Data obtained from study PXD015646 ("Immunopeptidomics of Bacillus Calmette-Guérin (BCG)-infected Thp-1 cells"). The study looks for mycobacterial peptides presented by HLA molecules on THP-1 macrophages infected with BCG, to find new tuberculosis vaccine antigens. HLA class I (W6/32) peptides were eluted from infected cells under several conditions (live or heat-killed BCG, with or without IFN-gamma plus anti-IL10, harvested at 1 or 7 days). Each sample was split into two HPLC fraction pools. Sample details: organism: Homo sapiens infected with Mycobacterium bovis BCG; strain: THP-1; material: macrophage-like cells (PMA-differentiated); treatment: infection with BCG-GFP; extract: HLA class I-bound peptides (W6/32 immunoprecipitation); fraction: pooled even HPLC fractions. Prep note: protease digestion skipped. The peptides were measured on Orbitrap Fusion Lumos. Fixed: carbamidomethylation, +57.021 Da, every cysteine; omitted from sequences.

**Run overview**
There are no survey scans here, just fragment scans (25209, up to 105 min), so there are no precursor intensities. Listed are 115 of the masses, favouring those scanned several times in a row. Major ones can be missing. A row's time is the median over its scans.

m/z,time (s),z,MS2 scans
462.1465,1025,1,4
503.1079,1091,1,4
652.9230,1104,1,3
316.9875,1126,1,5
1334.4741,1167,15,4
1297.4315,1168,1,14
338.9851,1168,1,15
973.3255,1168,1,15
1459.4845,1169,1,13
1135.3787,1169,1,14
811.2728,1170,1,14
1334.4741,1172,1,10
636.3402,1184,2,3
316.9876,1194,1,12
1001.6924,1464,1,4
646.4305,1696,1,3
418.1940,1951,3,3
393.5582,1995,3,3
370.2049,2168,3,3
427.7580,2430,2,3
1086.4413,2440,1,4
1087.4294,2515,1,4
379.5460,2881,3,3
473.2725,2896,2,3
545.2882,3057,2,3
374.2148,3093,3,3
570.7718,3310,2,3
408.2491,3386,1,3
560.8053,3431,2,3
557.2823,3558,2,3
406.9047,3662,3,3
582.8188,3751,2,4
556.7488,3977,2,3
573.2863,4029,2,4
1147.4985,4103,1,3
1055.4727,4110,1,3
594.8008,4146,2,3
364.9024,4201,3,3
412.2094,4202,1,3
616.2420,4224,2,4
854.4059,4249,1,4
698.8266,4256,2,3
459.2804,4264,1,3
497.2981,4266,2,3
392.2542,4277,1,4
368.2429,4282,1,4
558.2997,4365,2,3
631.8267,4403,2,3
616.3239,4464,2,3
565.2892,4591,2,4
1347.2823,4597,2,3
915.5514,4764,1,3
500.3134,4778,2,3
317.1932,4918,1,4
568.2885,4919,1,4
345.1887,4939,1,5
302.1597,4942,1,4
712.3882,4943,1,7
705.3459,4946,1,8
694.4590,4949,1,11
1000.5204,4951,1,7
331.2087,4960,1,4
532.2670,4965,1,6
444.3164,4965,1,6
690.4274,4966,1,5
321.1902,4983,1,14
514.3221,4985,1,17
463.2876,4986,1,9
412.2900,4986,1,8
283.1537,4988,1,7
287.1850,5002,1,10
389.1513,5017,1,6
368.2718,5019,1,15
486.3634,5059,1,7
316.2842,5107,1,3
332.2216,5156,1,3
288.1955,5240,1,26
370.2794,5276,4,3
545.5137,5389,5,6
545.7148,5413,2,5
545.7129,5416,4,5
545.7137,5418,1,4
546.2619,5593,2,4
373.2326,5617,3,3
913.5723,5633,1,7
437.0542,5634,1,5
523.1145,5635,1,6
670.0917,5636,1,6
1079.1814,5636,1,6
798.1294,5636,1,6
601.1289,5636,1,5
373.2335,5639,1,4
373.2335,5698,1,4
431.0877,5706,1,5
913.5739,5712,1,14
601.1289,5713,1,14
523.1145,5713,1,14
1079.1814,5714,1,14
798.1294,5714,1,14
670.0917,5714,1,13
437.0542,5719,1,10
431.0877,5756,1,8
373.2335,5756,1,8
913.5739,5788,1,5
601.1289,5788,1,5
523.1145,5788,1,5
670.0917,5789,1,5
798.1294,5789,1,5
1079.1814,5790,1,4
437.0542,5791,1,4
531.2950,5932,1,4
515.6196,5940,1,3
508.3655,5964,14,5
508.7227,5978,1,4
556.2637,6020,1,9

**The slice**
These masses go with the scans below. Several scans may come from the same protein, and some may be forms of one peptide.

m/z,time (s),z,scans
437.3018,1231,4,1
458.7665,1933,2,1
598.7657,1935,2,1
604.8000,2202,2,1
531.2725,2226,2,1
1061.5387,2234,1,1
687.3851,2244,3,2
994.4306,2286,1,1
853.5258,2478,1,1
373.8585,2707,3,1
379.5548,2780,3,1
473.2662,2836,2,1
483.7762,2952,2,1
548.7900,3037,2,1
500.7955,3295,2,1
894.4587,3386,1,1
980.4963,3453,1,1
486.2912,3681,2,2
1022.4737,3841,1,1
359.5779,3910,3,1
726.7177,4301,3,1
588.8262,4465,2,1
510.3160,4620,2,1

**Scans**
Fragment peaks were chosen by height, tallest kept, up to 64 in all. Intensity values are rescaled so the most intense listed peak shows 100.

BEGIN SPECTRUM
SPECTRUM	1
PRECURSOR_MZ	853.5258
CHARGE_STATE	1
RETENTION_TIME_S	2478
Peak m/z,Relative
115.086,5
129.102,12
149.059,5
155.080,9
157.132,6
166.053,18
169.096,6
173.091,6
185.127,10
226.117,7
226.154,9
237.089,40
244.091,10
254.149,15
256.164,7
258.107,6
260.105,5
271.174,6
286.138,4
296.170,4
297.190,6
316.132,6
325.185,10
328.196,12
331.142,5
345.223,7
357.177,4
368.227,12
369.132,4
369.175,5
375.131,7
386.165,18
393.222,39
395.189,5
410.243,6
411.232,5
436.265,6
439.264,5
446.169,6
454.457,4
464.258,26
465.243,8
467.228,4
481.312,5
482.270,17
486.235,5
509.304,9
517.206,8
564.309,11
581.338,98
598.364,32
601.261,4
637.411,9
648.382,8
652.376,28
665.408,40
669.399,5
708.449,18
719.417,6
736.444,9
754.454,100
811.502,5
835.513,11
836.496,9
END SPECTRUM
Putative peptide: ALAPGVRAV (almost certain)
Source protein: E3 ubiquitin-protein ligase RNF114 (RNF114, Q9Y508, Homo sapiens)
Interpreted peaks:
ion	m/z
y3	345.223
y6	598.364
y7	669.399
b2	185.127
b3	256.164
b5	410.243
b6	509.304
b7	665.408
b8	736.444
y6-NH3	581.338
y7-NH3	652.376
b7-NH3	648.382
b8-NH3	719.417
a2	157.132
a6	481.312
a7	637.411
a8	708.449
precursor-H2O	835.513
precursor-NH3	836.496
int. APG	226.117
int. PGV	254.149
int. APGV	325.185

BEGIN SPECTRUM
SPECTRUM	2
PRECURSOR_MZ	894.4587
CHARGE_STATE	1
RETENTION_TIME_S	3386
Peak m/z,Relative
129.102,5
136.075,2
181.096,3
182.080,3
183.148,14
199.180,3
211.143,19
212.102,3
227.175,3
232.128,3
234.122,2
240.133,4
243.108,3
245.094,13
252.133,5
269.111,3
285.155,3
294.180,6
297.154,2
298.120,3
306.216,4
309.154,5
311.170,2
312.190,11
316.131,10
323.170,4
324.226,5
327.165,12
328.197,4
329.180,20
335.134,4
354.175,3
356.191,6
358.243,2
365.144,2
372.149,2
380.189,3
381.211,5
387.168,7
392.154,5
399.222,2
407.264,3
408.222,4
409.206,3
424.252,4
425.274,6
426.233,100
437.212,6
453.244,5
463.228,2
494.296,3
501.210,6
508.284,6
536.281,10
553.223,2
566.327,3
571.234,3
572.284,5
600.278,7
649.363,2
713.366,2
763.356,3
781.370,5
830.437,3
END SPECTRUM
Putative peptide: LPITSGGSY (almost certain)
Source protein: WD repeat and FYVE domain-containing protein 3 (WDFY3, Q8IZQ1, Homo sapiens)
Interpreted peaks:
ion	m/z
y1	182.080
y2	269.111
y6	571.234
y8	781.370
b2	211.143
b3	324.226
b4	425.274
y4-H2O	365.144
y6-H2O	553.223
y8-H2O	763.356
b4-H2O	407.264
b5-H2O	494.296
a2	183.148
immonium Y	136.075

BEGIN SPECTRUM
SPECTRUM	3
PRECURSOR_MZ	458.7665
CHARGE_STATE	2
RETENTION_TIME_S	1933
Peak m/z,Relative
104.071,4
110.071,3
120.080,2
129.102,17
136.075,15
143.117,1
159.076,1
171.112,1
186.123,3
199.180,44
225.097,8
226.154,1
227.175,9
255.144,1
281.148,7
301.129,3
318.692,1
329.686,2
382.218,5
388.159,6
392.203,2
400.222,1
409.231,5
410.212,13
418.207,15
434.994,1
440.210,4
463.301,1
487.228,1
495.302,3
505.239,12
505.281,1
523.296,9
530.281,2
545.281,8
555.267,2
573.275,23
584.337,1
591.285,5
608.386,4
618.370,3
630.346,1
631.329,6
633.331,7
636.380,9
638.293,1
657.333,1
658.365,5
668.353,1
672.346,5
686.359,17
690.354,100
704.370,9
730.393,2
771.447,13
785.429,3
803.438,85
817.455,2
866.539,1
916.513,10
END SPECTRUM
Putative peptide: ILGKSHYV (almost certain)
Source protein: 26S proteasome non-ATPase regulatory subunit 2 (PSMD2, Q13200, Homo sapiens)
Interpreted peaks:
ion	m/z
y2	281.148
y3	418.207
y4	505.239
y5	633.331
y6	690.354
y7	803.438
b2	227.175
b6	636.380
b6++	318.692
b7++	400.222
y4-H2O	487.228
y6-H2O	672.346
y7-H2O	785.429
b6-H2O	618.370
a2	199.180
a6	608.386
int. LG-CO	143.117
int. LG	171.112
int. GK	186.123
int. SH	225.097
int. HY	301.129
int. SHY	388.159
int. GKSH	410.212
immonium H	110.071
immonium Y	136.075

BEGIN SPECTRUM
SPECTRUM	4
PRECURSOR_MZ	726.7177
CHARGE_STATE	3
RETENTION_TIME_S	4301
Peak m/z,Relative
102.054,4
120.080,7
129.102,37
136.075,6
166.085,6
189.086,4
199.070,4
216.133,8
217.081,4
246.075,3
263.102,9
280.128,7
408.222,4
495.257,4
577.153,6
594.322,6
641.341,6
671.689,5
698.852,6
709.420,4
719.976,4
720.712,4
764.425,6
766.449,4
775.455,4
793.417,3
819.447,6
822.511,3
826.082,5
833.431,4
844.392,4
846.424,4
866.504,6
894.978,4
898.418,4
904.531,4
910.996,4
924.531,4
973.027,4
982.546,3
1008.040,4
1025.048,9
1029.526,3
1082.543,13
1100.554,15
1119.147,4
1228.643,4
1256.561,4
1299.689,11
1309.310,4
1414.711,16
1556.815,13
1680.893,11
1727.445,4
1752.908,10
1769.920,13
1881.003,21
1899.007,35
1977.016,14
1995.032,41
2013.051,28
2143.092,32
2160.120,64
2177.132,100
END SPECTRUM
Putative peptide: ESDDSILRLAKADGIVSKNF (almost certain)
Source protein: Small ribosomal subunit protein eS21 (RPS21, P63220, Homo sapiens)
Interpreted peaks:
ion	m/z
y1	166.085
y2	280.128
y3	408.222
y4	495.257
y5	594.322
y7	764.425
y14++	766.449
y16++	866.504
y19++	1025.048
b2	217.081
b10	1100.554
b11	1228.643
b12	1299.689
b13	1414.711
b18	1899.007
b19	2013.051
y2-NH3	263.102
y18-NH3++	973.027
b2-H2O	199.070
b8-H2O	898.418
b10-H2O	1082.543
b12-H2O++	641.341
b13-H2O++	698.852
b17-H2O	1752.908
b18-H2O	1881.003
b19-H2O	1995.032
a1	102.054
a2	189.086
precursor-H2O+++	720.712
int. SK	216.133
immonium F	120.080

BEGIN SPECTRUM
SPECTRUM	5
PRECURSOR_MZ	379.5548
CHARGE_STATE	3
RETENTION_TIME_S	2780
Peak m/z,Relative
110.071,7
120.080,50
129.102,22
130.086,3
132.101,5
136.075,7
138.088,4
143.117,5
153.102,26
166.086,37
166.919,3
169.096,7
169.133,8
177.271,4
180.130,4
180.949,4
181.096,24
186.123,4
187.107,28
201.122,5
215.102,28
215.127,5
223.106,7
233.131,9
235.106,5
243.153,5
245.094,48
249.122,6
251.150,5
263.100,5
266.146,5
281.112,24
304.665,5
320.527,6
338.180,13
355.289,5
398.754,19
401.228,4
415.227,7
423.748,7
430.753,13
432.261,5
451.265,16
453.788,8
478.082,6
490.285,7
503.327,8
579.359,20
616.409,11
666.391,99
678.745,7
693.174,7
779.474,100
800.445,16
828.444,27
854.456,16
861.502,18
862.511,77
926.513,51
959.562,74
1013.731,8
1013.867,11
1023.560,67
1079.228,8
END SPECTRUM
Putative peptide: IPM(+15.99)ISKLRY (almost certain)
Source protein: Structural maintenance of chromosomes protein 3 (SMC3, Q9UQE7, Homo sapiens)
Interpreted peaks:
ion	m/z
y2	338.180
y3	451.265
y4	579.359
y5	666.391
y6	779.474
y7	926.513
y8	1023.560
y7-CH4SO	862.511
y8-CH4SO	959.562
immonium Y	136.075

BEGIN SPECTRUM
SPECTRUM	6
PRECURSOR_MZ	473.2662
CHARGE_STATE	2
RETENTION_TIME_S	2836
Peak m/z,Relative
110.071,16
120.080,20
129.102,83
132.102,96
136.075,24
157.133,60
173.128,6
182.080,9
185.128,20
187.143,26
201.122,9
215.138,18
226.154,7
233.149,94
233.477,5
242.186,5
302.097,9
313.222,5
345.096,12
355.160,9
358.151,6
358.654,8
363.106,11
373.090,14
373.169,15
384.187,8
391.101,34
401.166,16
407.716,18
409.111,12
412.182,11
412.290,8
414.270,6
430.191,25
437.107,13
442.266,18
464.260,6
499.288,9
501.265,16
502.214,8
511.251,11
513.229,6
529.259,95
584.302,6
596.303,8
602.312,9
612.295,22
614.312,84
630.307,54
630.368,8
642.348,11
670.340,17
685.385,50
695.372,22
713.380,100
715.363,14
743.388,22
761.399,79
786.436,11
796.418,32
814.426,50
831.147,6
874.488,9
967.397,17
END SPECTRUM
Putative peptide: ALKEGDVTI (almost certain)
Source protein: Serologically defined colon cancer antigen 8 (SDCCAG8, Q86SQ7, Homo sapiens)
Interpreted peaks:
ion	m/z
y1	132.102
y2	233.149
y7	761.399
y8	874.488
b2	185.128
b3	313.222
b4	442.266
b5	499.288
b6	614.312
b7	713.380
b8	814.426
b8++	407.716
y2-H2O	215.138
y7-H2O	743.388
b6-H2O	596.303
b7-H2O	695.372
b8-H2O	796.418
a2	157.133
a4	414.270
a7	685.385
a8	786.436
precursor-H2O++	464.260
int. VT-CO	173.128
int. VT	201.122
int. LK	242.186
int. EGD	302.097
int. GDVT	373.169
int. EGDV	401.166
int. KEGD	430.191

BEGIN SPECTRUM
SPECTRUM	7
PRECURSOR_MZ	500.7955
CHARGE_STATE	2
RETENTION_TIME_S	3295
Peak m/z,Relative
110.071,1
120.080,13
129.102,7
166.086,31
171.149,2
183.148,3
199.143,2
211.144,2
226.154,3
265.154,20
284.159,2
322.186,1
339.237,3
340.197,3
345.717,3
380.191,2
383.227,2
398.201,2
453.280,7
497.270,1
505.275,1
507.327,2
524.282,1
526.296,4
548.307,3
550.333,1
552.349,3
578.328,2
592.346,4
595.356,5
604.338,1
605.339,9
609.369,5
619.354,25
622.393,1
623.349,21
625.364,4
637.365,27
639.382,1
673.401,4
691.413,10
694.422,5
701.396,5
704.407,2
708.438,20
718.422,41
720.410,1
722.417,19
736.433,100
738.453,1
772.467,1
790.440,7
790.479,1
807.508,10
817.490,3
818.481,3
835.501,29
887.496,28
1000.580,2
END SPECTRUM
Putative peptide: LPKNPSVVF (almost certain)
Source protein: Protein furry homolog-like (FRYL, O94915, Homo sapiens)
Interpreted peaks:
ion	m/z
y1	166.086
y2	265.154
y5	548.307
y7	790.440
y8	887.496
b2	211.144
b3	339.237
b4	453.280
b5	550.333
b6	637.365
b7	736.433
b8	835.501
b6-H2O	619.354
b7-H2O	718.422
b8-H2O	817.490
b8-NH3	818.481
a2	183.148
a6	609.369
a7	708.438
a8	807.508
precursor	1000.580
int. VV-CO	171.149
int. VV	199.143
int. PK	226.154
int. PSV	284.159
int. PKN	340.197
int. PSVV	383.227
int. NPSV	398.201
int. PKNPS	524.282
int. PKNPSV	623.349
immonium F	120.080

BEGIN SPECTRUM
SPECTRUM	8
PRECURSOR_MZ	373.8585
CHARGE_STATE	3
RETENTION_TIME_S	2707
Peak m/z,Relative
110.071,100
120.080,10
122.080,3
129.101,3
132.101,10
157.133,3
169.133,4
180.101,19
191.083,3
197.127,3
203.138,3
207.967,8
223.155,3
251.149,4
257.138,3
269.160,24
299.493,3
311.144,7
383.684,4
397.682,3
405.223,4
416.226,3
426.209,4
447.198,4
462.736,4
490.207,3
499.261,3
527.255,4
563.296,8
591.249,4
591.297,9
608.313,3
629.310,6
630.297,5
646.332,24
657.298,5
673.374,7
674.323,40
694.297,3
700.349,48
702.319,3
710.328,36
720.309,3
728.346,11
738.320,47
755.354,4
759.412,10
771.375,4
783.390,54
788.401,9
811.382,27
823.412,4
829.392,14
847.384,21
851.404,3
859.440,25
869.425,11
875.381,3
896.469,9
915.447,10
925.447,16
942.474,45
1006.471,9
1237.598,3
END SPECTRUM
Putative peptide: IM(+15.99)ADRTFHL (almost certain)
Source protein: Unconventional myosin-X (MYO10, Q9HD67, Homo sapiens)
Interpreted peaks:
ion	m/z
y1	132.101
y2	269.160
y3	416.226
y5	673.374
y6	788.401
y7	859.440
y8	1006.471
b7	851.404
b7++	426.209
y2-H2O	251.149
y4-H2O	499.261
y6-NH3	771.375
y8-CH4SO	942.474
b2-CH4SO	197.127
a7	823.412
int. RTF	405.223
int. M(+15.99)ADR	490.207
immonium H	110.071
immonium F	120.080

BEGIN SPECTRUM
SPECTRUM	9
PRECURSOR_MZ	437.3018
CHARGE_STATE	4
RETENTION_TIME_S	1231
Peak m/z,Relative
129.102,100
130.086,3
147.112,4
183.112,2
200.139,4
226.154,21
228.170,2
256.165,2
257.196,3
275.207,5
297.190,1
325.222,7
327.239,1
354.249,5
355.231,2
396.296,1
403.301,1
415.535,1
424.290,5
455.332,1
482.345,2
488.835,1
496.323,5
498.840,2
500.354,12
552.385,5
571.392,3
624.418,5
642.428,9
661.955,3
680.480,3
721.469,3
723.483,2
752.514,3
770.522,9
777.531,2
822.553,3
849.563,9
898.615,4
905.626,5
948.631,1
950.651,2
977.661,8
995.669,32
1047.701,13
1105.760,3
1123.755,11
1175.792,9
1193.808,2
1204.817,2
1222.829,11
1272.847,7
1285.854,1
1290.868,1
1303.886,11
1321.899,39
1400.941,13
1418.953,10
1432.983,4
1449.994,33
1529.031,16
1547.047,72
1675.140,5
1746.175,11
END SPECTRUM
Putative peptide: AKPKVVKPKKAAPKKK (almost certain)
Source protein: Histone H1.2 (H1-2, P16403, Homo sapiens)
Interpreted peaks:
ion	m/z
y1	147.112
y2	275.207
y3	403.301
y4	500.354
y5	571.392
y6	642.428
y7	770.522
y8	898.615
y9	995.669
y10	1123.755
y11	1222.829
y12	1321.899
y13	1449.994
y14	1547.047
y15	1675.140
b2	200.139
b3	297.190
b9++	488.835
b11	1175.792
y1-H2O	129.102
y1-NH3	130.086
y2-H2O	257.196
y4-H2O	482.345
b2-NH3	183.112
precursor	1746.175
int. KP	226.154
int. KV	228.170
int. PKV	325.222
int. KVV	327.239
int. KPK	354.249
int. PKVV	424.290
int. KVVK	455.332
int. PKKAA	496.323
int. PKVVK	552.385

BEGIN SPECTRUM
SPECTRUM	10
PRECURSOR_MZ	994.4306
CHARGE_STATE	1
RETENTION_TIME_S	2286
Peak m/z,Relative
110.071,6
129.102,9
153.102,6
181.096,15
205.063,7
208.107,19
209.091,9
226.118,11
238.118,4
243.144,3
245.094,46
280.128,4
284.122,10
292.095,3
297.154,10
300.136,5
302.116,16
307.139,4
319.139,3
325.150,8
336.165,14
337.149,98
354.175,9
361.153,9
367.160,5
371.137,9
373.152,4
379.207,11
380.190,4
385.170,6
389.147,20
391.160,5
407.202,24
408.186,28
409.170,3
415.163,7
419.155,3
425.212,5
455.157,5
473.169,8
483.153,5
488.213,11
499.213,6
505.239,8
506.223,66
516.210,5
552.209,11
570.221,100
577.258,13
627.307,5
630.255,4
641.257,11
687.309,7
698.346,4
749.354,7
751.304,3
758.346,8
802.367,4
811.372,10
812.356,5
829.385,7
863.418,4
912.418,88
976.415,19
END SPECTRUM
Putative peptide: QPQAPM(+15.99)GSY (almost certain)
Source protein: Nuclear receptor coactivator 5 (NCOA5, Q9HCD5, Homo sapiens)
Interpreted peaks:
ion	m/z
y4	473.169
y5	570.221
y6	641.257
b2	226.118
b3	354.175
b4	425.212
y4-CH4SO	409.170
y4-H2O	455.157
y5-CH4SO	506.223
y5-H2O	552.209
y6-CH4SO	577.258
y7-H2O	751.304
y8-CH4SO	802.367
b4-H2O	407.202
b4-NH3	408.186
b5-NH3	505.239
b8-CH4SO	749.354
precursor-H2O	976.415
int. M(+15.99)GS	292.095
int. PQA	297.154
int. PM(+15.99)G	302.116
int. APM(+15.99)G	373.152
int. PM(+15.99)GS	389.147

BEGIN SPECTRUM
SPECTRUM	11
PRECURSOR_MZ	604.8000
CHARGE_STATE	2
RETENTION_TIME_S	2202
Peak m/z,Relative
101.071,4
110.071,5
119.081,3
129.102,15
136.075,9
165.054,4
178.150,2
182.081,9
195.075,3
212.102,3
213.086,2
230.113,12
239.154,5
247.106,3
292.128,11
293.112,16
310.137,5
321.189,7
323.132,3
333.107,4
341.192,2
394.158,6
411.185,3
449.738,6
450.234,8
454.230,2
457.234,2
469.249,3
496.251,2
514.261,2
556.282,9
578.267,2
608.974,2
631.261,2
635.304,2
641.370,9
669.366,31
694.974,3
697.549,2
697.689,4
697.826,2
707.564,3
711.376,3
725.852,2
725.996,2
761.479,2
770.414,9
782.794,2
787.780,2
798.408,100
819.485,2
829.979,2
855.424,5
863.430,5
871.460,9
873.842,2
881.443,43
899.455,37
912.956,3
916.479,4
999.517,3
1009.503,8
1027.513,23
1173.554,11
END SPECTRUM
Putative peptide: SPRQSLETQY (almost certain)
Source protein: Serine/threonine-protein kinase SIK2 (SIK2, Q9H0K1, Homo sapiens)
Interpreted peaks:
ion	m/z
y1	182.081
y2	310.137
y3	411.185
b3	341.192
b4	469.249
b5	556.282
b6	669.366
b7	798.408
b8	899.455
b8++	450.234
b9	1027.513
b9++	514.261
y2-H2O	292.128
y2-NH3	293.112
y3-NH3	394.158
y5-H2O	635.304
b8-H2O	881.443
b9-H2O	1009.503
a6	641.370
a7	770.414
a8	871.460
a9	999.517
int. TQ-H2O	212.102
int. TQ	230.113
int. PRQSLE	711.376
immonium Q	101.071
immonium Y	136.075

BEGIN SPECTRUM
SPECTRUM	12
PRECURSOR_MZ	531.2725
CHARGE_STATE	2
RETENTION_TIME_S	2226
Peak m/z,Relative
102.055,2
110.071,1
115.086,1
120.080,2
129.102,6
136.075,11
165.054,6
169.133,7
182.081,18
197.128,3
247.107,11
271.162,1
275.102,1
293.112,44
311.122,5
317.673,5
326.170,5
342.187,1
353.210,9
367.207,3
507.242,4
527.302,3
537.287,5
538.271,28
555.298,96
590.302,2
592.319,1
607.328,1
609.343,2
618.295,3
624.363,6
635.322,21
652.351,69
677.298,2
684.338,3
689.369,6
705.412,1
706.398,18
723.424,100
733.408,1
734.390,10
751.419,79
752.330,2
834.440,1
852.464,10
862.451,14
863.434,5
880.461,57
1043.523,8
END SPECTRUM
Putative peptide: QGRVNPVEY (almost certain)
Source protein: Sphingomyelin phosphodiesterase 4 (SMPD4, Q9NXE4, Homo sapiens)
Interpreted peaks:
ion	m/z
y1	182.081
y2	311.122
y4	507.242
b3	342.187
b5	555.298
b6	652.351
b7	751.419
b8	880.461
y2-H2O	293.112
b5-H2O	537.287
b5-NH3	538.271
b6-NH3	635.322
b6-H2O++	317.673
b7-H2O	733.408
b7-NH3	734.390
b7-H2O++	367.207
b8-H2O	862.451
b8-NH3	863.434
a5	527.302
a7	723.424
a8	852.464
int. PV-CO	169.133
int. PV	197.128
int. PVE	326.170
immonium E	102.055
immonium Y	136.075

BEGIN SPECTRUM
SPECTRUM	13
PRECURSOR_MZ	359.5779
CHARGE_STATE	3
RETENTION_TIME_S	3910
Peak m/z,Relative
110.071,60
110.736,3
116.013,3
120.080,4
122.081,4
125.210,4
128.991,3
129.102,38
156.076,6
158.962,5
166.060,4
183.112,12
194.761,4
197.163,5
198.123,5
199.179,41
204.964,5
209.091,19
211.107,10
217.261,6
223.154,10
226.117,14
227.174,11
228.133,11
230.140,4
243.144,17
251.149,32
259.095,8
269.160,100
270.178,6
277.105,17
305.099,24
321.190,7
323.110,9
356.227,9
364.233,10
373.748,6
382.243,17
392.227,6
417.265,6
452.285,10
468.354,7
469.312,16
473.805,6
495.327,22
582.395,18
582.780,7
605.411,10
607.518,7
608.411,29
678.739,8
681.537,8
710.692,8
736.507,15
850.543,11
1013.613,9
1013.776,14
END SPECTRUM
Putative peptide: LLNKLLIHL (almost certain)
Source protein: Protein furry homolog-like (FRYL, O94915, Homo sapiens)
Interpreted peaks:
ion	m/z
y2	269.160
y3	382.243
y4	495.327
y5	608.411
y6	736.507
y7	850.543
b2	227.174
b4	469.312
b5	582.395
y2-H2O	251.149
y3-H2O	364.233
y7-NH3++	417.265
y8-NH3++	473.805
b4-NH3	452.285
a2	199.179
int. LN	228.133
int. NK	243.144
int. LNK	356.227
int. KLLI	468.354
immonium H	110.071

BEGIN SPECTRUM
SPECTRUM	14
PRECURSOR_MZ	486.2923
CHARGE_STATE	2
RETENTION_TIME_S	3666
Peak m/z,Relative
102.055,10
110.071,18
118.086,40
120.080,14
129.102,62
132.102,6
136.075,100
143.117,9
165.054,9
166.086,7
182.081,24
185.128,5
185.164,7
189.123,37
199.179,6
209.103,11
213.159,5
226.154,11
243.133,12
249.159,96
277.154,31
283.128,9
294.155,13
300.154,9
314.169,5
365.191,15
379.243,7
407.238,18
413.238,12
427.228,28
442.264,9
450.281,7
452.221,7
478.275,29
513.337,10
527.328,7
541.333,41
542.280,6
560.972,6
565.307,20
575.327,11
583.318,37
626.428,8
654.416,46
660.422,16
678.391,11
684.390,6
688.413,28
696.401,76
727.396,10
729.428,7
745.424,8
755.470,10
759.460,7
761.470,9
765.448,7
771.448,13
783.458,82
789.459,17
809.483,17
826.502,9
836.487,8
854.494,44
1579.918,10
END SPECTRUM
Putative peptide: KLAEVLEAV (highly likely)
Source protein: Ubiquitin conjugation factor E4 A (UBE4A, Q14139, Homo sapiens)
Interpreted peaks:
ion	m/z
y1	118.086
y2	189.123
b4	442.264
b5	541.333
b6	654.416
b7	783.458
b8	854.494
y3-H2O	300.154
y4-H2O	413.238
b7-H2O	765.448
b8-H2O	836.487
a5	513.337
a8	826.502
int. LAE	314.169
immonium E	102.055

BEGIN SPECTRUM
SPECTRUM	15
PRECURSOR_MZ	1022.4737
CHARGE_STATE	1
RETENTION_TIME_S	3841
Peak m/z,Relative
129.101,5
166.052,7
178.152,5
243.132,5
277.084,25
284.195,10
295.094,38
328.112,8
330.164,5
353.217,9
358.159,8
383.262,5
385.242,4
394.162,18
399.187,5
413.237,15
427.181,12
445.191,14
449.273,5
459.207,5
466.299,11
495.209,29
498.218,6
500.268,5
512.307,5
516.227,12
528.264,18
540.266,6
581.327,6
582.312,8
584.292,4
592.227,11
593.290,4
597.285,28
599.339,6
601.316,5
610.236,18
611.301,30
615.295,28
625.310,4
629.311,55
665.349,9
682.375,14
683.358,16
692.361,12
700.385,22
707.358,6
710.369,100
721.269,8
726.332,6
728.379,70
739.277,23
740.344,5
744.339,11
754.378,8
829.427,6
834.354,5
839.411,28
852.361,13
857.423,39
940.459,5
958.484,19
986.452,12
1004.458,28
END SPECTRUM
Putative peptide: GLIEDTVEM(+15.99) (almost certain)
Source protein: Son of sevenless homolog 2 (SOS2, Q07890, Homo sapiens)
Interpreted peaks:
ion	m/z
y1	166.052
y2	295.094
y3	394.162
y4	495.209
y5	610.236
y6	739.277
y7	852.361
b3	284.195
b4	413.237
b5	528.264
b6	629.311
b7	728.379
b8	857.423
y2-H2O	277.084
y3-CH4SO	330.164
y5-H2O	592.227
y6-H2O	721.269
y7-H2O	834.354
b6-H2O	611.301
b7-H2O	710.369
b8-H2O	839.411
a4	385.242
a5	500.268
a6	601.316
a7	700.385
a8	829.427
precursor-H2O	1004.458
int. IE	243.132
int. IED	358.159
int. EDTV	445.191
int. IEDT	459.207

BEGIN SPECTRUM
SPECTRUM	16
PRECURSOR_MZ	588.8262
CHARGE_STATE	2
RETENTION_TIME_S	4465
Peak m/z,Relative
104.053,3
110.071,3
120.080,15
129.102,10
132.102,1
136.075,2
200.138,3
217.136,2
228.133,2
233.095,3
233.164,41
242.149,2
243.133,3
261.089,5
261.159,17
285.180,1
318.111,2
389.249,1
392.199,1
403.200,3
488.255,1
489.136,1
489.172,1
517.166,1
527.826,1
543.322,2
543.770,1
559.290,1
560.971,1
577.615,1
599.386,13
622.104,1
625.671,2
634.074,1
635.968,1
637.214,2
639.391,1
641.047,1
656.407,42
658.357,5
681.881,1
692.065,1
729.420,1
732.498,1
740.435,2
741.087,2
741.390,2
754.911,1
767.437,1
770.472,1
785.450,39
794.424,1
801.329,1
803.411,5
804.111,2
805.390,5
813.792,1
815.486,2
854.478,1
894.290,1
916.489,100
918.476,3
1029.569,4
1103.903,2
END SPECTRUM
Putative peptide: FIMEGPLTRI (almost certain)
Source protein: Son of sevenless homolog 2 (SOS2, Q07890, Homo sapiens)
Interpreted peaks:
ion	m/z
y1	132.102
y3	389.249
y5	599.386
y6	656.407
y7	785.450
y8	916.489
y9	1029.569
b2	261.159
b3	392.199
y7-H2O	767.437
a2	233.164
int. ME-CO	233.095
int. ME	261.089
int. MEG	318.111
immonium M	104.053
immonium F	120.080

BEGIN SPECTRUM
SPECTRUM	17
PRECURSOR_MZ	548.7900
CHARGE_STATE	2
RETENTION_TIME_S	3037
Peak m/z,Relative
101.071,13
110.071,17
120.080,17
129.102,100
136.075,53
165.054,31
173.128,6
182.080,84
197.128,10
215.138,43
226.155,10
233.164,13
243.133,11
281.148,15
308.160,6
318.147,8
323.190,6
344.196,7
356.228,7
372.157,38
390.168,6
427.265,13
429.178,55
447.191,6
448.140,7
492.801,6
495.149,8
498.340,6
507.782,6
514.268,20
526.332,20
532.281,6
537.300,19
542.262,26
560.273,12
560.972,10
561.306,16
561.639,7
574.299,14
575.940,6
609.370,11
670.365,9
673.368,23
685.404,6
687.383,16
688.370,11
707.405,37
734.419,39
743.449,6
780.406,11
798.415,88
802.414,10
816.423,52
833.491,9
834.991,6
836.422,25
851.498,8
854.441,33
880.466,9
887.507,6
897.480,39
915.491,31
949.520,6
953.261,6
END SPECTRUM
Putative peptide: ELM(+15.99)GLKQVY (almost certain)
Source protein: Nurim (NRM, Q8IXM6, Homo sapiens)
Interpreted peaks:
ion	m/z
y1	182.080
y2	281.148
y4	537.300
y6	707.405
y7	854.441
b2	243.133
b3	390.168
b4	447.191
b5	560.273
b6	688.370
b7	816.423
b8	915.491
b3-H2O	372.157
b4-H2O	429.178
b5-H2O	542.262
b7-H2O	798.415
b8-CH4SO	851.498
b8-H2O	897.480
a2	215.138
a5	532.281
int. LM(+15.99)G	318.147
int. KQV	356.228
int. GLKQ	427.265
immonium Q	101.071
immonium Y	136.075

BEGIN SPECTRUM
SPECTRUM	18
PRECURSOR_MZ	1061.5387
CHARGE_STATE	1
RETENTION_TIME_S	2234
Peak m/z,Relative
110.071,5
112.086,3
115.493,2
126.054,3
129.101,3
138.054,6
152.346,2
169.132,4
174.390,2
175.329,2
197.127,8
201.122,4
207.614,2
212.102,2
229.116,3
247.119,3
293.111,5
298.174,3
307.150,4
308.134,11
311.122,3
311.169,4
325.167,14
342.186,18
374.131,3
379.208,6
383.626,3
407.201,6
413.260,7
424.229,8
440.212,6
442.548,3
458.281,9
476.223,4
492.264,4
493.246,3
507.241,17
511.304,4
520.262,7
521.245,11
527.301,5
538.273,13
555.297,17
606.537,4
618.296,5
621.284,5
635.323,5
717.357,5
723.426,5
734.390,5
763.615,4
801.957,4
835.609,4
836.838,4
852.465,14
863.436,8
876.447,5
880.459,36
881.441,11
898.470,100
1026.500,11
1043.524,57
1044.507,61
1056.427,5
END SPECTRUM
The same neutral mass as scan 12, at another charge and at about the same time. Recurring here: scan 12's b3, b5, b8, y2 and y4.
Putative peptide: QGRVNPVEY (almost certain)
Source protein: Sphingomyelin phosphodiesterase 4 (SMPD4, Q9NXE4, Homo sapiens)
Interpreted peaks:
ion	m/z
y2	311.122
y4	507.241
y5	621.284
y7	876.447
b3	342.186
b5	555.297
b8	880.459
y2-H2O	293.111
b4-NH3	424.229
b5-NH3	538.273
b6-NH3	635.323
b7-NH3	734.390
b8-NH3	863.436
a5	527.301
a8	852.465
precursor-H2O	1043.524
precursor-NH3	1044.507
int. PV-CO	169.132
int. PV	197.127
int. VE-CO	201.122
int. NP	212.102
int. VE	229.116
int. VNP	311.169
int. NPVE	440.212
immonium R-NH3	112.086

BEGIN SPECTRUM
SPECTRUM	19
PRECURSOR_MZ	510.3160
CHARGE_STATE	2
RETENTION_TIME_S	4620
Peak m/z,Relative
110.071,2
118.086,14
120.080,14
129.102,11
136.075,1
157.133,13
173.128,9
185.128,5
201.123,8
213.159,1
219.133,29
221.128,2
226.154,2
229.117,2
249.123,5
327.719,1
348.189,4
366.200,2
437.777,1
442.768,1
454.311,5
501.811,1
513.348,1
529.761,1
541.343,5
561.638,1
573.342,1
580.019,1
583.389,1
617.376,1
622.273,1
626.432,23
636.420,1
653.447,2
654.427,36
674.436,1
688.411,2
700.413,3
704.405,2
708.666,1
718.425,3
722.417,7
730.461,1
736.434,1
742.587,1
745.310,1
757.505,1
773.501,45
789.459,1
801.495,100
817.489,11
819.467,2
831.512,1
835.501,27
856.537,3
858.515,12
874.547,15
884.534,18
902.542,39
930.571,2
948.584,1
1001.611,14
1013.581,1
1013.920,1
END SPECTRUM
Putative peptide: ALLRSLFTV (almost certain)
Source protein: Nipped-B-like protein (NIPBL, Q6KC79, Homo sapiens)
Interpreted peaks:
ion	m/z
y1	118.086
y2	219.133
y3	366.200
y6	722.417
y7	835.501
y8	948.584
b2	185.128
b4	454.311
b5	541.343
b6	654.427
b6++	327.719
b7	801.495
b8	902.542
y2-H2O	201.123
y3-H2O	348.189
y6-H2O	704.405
y7-H2O	817.489
y8-H2O	930.571
b6-H2O	636.420
b8-H2O	884.534
b8-H2O++	442.768
a2	157.133
a5	513.348
a6	626.432
a7	773.501
a8	874.547
int. FT-CO	221.128
int. FT	249.123
immonium F	120.080

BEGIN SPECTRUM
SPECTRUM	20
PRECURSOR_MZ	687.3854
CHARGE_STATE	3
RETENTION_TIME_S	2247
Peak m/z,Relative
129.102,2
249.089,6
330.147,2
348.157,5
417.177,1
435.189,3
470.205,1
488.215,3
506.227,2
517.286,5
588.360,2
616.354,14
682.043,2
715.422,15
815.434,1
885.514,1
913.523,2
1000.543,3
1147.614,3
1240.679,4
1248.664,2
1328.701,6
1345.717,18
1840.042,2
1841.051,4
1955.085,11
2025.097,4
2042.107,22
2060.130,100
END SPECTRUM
Putative peptide: RFVNVVPTFGKKKGPNANS (almost certain)
Source protein: Ubiquitin-like FUBI-ribosomal protein eS30 fusion protein (FAU, P62861, Homo sapiens)
Interpreted peaks:
ion	m/z
y8	815.434
y10	1000.543
y11	1147.614
y12	1248.664
y13	1345.717
b4	517.286
b5	616.354
b6	715.422
b8	913.523
b16++	885.514
b17	1841.051
b18	1955.085
y13-NH3	1328.701
a5	588.360
precursor	2060.130

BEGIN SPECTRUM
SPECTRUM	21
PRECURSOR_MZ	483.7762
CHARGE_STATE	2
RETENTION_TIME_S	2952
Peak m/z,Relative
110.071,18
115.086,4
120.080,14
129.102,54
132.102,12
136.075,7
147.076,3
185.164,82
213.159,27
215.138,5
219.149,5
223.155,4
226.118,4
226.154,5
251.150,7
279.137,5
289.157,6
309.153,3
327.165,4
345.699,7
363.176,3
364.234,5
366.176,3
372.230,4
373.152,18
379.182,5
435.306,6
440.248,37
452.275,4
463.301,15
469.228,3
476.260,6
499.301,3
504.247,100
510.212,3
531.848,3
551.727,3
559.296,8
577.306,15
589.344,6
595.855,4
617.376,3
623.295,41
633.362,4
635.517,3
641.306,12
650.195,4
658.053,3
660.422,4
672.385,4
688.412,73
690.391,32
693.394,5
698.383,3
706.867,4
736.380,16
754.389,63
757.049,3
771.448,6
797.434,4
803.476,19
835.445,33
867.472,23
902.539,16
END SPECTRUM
Putative peptide: VIIHPGAM(+15.99)L (almost certain)
Source protein: WD repeat and FYVE domain-containing protein 3 (WDFY3, Q8IZQ1, Homo sapiens)
Interpreted peaks:
ion	m/z
y1	132.102
y2	279.137
y5	504.247
y6	641.306
y7	754.389
y8	867.472
b2	213.159
b4	463.301
b6	617.376
b7	688.412
b8	835.445
y2-CH4SO	215.138
y5-CH4SO	440.248
y6-CH4SO	577.306
y7-CH4SO	690.391
y8-CH4SO	803.476
b8-CH4SO	771.448
a2	185.164
a4	435.306
a7	660.422
int. IH-CO	223.155
int. PGA	226.118
int. IH	251.150
int. HPGA	363.176
int. IIH	364.234
int. PGAM(+15.99)	373.152
immonium H	110.071

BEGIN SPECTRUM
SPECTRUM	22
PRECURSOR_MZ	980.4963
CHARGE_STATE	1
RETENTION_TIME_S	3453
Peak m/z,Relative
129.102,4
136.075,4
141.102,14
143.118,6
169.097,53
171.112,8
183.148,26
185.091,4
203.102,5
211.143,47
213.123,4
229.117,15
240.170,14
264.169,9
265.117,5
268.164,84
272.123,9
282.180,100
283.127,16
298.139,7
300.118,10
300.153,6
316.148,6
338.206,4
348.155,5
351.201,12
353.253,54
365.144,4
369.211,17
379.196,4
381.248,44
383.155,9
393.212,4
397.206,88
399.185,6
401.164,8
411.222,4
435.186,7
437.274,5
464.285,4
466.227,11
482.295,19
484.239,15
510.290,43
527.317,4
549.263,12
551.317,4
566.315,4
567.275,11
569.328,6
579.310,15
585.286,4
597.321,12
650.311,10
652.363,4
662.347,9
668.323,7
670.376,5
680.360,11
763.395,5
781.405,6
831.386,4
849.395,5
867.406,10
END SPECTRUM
Putative peptide: LPAVESTTY (almost certain)
Source protein: Mediator of RNA polymerase II transcription subunit 25 (MED25, Q71SY5, Homo sapiens)
Interpreted peaks:
ion	m/z
y2	283.127
y8	867.406
b2	211.143
b3	282.180
b4	381.248
b5	510.290
b6	597.321
y2-H2O	265.117
y8-H2O	849.395
b6-H2O	579.310
b7-H2O	680.360
b8-H2O	781.405
a2	183.148
a4	353.253
a5	482.295
a6	569.328
int. PAV	268.164
int. VES-H2O	298.139
int. AVE	300.153
int. VES	316.148
int. PAVE	397.206
int. PAVES	484.239
int. PAVEST	585.286
immonium Y	136.075

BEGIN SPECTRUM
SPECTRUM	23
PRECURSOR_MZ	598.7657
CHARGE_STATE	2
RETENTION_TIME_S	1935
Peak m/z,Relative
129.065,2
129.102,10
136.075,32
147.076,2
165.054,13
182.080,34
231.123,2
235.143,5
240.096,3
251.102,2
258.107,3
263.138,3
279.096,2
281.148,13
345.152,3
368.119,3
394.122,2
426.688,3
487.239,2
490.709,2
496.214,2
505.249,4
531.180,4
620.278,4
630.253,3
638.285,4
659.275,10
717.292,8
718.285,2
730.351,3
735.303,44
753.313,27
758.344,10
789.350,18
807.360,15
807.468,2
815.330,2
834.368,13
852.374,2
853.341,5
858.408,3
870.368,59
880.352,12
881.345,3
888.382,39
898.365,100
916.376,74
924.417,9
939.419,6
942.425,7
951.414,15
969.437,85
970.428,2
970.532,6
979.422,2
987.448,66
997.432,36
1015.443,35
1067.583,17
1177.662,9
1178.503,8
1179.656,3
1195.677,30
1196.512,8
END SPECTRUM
Putative peptide: EQKHDDYVY (almost certain)
Source protein: Probable RNA polymerase II nuclear localization protein SLC7A6OS (SLC7A6OS, Q96CW6, Homo sapiens)
Interpreted peaks:
ion	m/z
y1	182.080
y2	281.148
y7	939.419
b2	258.107
b5	638.285
b6	753.313
b7	916.376
b8	1015.443
y2-H2O	263.138
b2-H2O	240.096
b4-H2O	505.249
b5-H2O	620.278
b6-H2O	735.303
b7-H2O	898.365
b8-H2O	997.432
a7	888.382
a8	987.448
precursor	1196.512
int. DY-CO	251.102
int. DY	279.096
int. HDD	368.119
int. DDY	394.122
int. KHDD	496.214
int. HDDY	531.180
immonium Y	136.075

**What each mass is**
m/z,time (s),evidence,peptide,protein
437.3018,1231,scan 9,AKPKVVKPKKAAPKKK,H1-2
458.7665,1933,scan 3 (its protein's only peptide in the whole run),ILGKSHYV,PSMD2 (rests on one peptide)
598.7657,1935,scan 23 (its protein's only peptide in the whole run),EQKHDDYVY,SLC7A6OS (rests on one peptide)
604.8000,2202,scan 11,SPRQSLETQY,SIK2
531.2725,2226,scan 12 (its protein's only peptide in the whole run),QGRVNPVEY,SMPD4 (rests on one peptide)
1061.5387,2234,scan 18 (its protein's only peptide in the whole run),QGRVNPVEY,SMPD4 (rests on one peptide)
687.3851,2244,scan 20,RFVNVVPTFGKKKGPNANS,FAU
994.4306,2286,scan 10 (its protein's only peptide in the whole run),QPQAPM(+15.99)GSY,NCOA5 (rests on one peptide)
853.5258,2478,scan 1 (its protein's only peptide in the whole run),ALAPGVRAV,RNF114 (rests on one peptide)
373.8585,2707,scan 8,IM(+15.99)ADRTFHL,MYO10
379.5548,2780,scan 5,IPM(+15.99)ISKLRY,SMC3
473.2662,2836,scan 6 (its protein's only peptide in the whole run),ALKEGDVTI,SDCCAG8 (rests on one peptide)
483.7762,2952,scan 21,VIIHPGAM(+15.99)L,WDFY3
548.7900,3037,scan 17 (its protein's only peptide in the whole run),ELM(+15.99)GLKQVY,NRM (rests on one peptide)
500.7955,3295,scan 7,LPKNPSVVF,FRYL
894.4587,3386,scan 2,LPITSGGSY,WDFY3
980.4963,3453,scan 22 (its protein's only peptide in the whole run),LPAVESTTY,MED25 (rests on one peptide)
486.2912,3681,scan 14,KLAEVLEAV,UBE4A
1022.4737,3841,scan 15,GLIEDTVEM(+15.99),SOS2
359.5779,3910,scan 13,LLNKLLIHL,FRYL
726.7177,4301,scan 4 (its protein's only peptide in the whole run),ESDDSILRLAKADGIVSKNF,RPS21 (rests on one peptide)
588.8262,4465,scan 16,FIMEGPLTRI,SOS2
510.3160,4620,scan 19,ALLRSLFTV,NIPBL

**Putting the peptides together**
- Scans 2 and 21: 2 peptides of WD repeat and FYVE domain-containing protein 3 (WDFY3, Q8IZQ1, Homo sapiens). These scans cover residues 845-853 and 2030-2038 of its 3526 residues.
- Scans 7 and 13: 2 peptides of Protein furry homolog-like (FRYL, O94915, Homo sapiens). These scans cover residues 2025-2033 and 2375-2383 of its 3013 residues.
- Scans 15 and 16: 2 peptides of Son of sevenless homolog 2 (SOS2, Q07890, Homo sapiens). These scans cover residues 259-267 and 442-451 of its 1332 residues.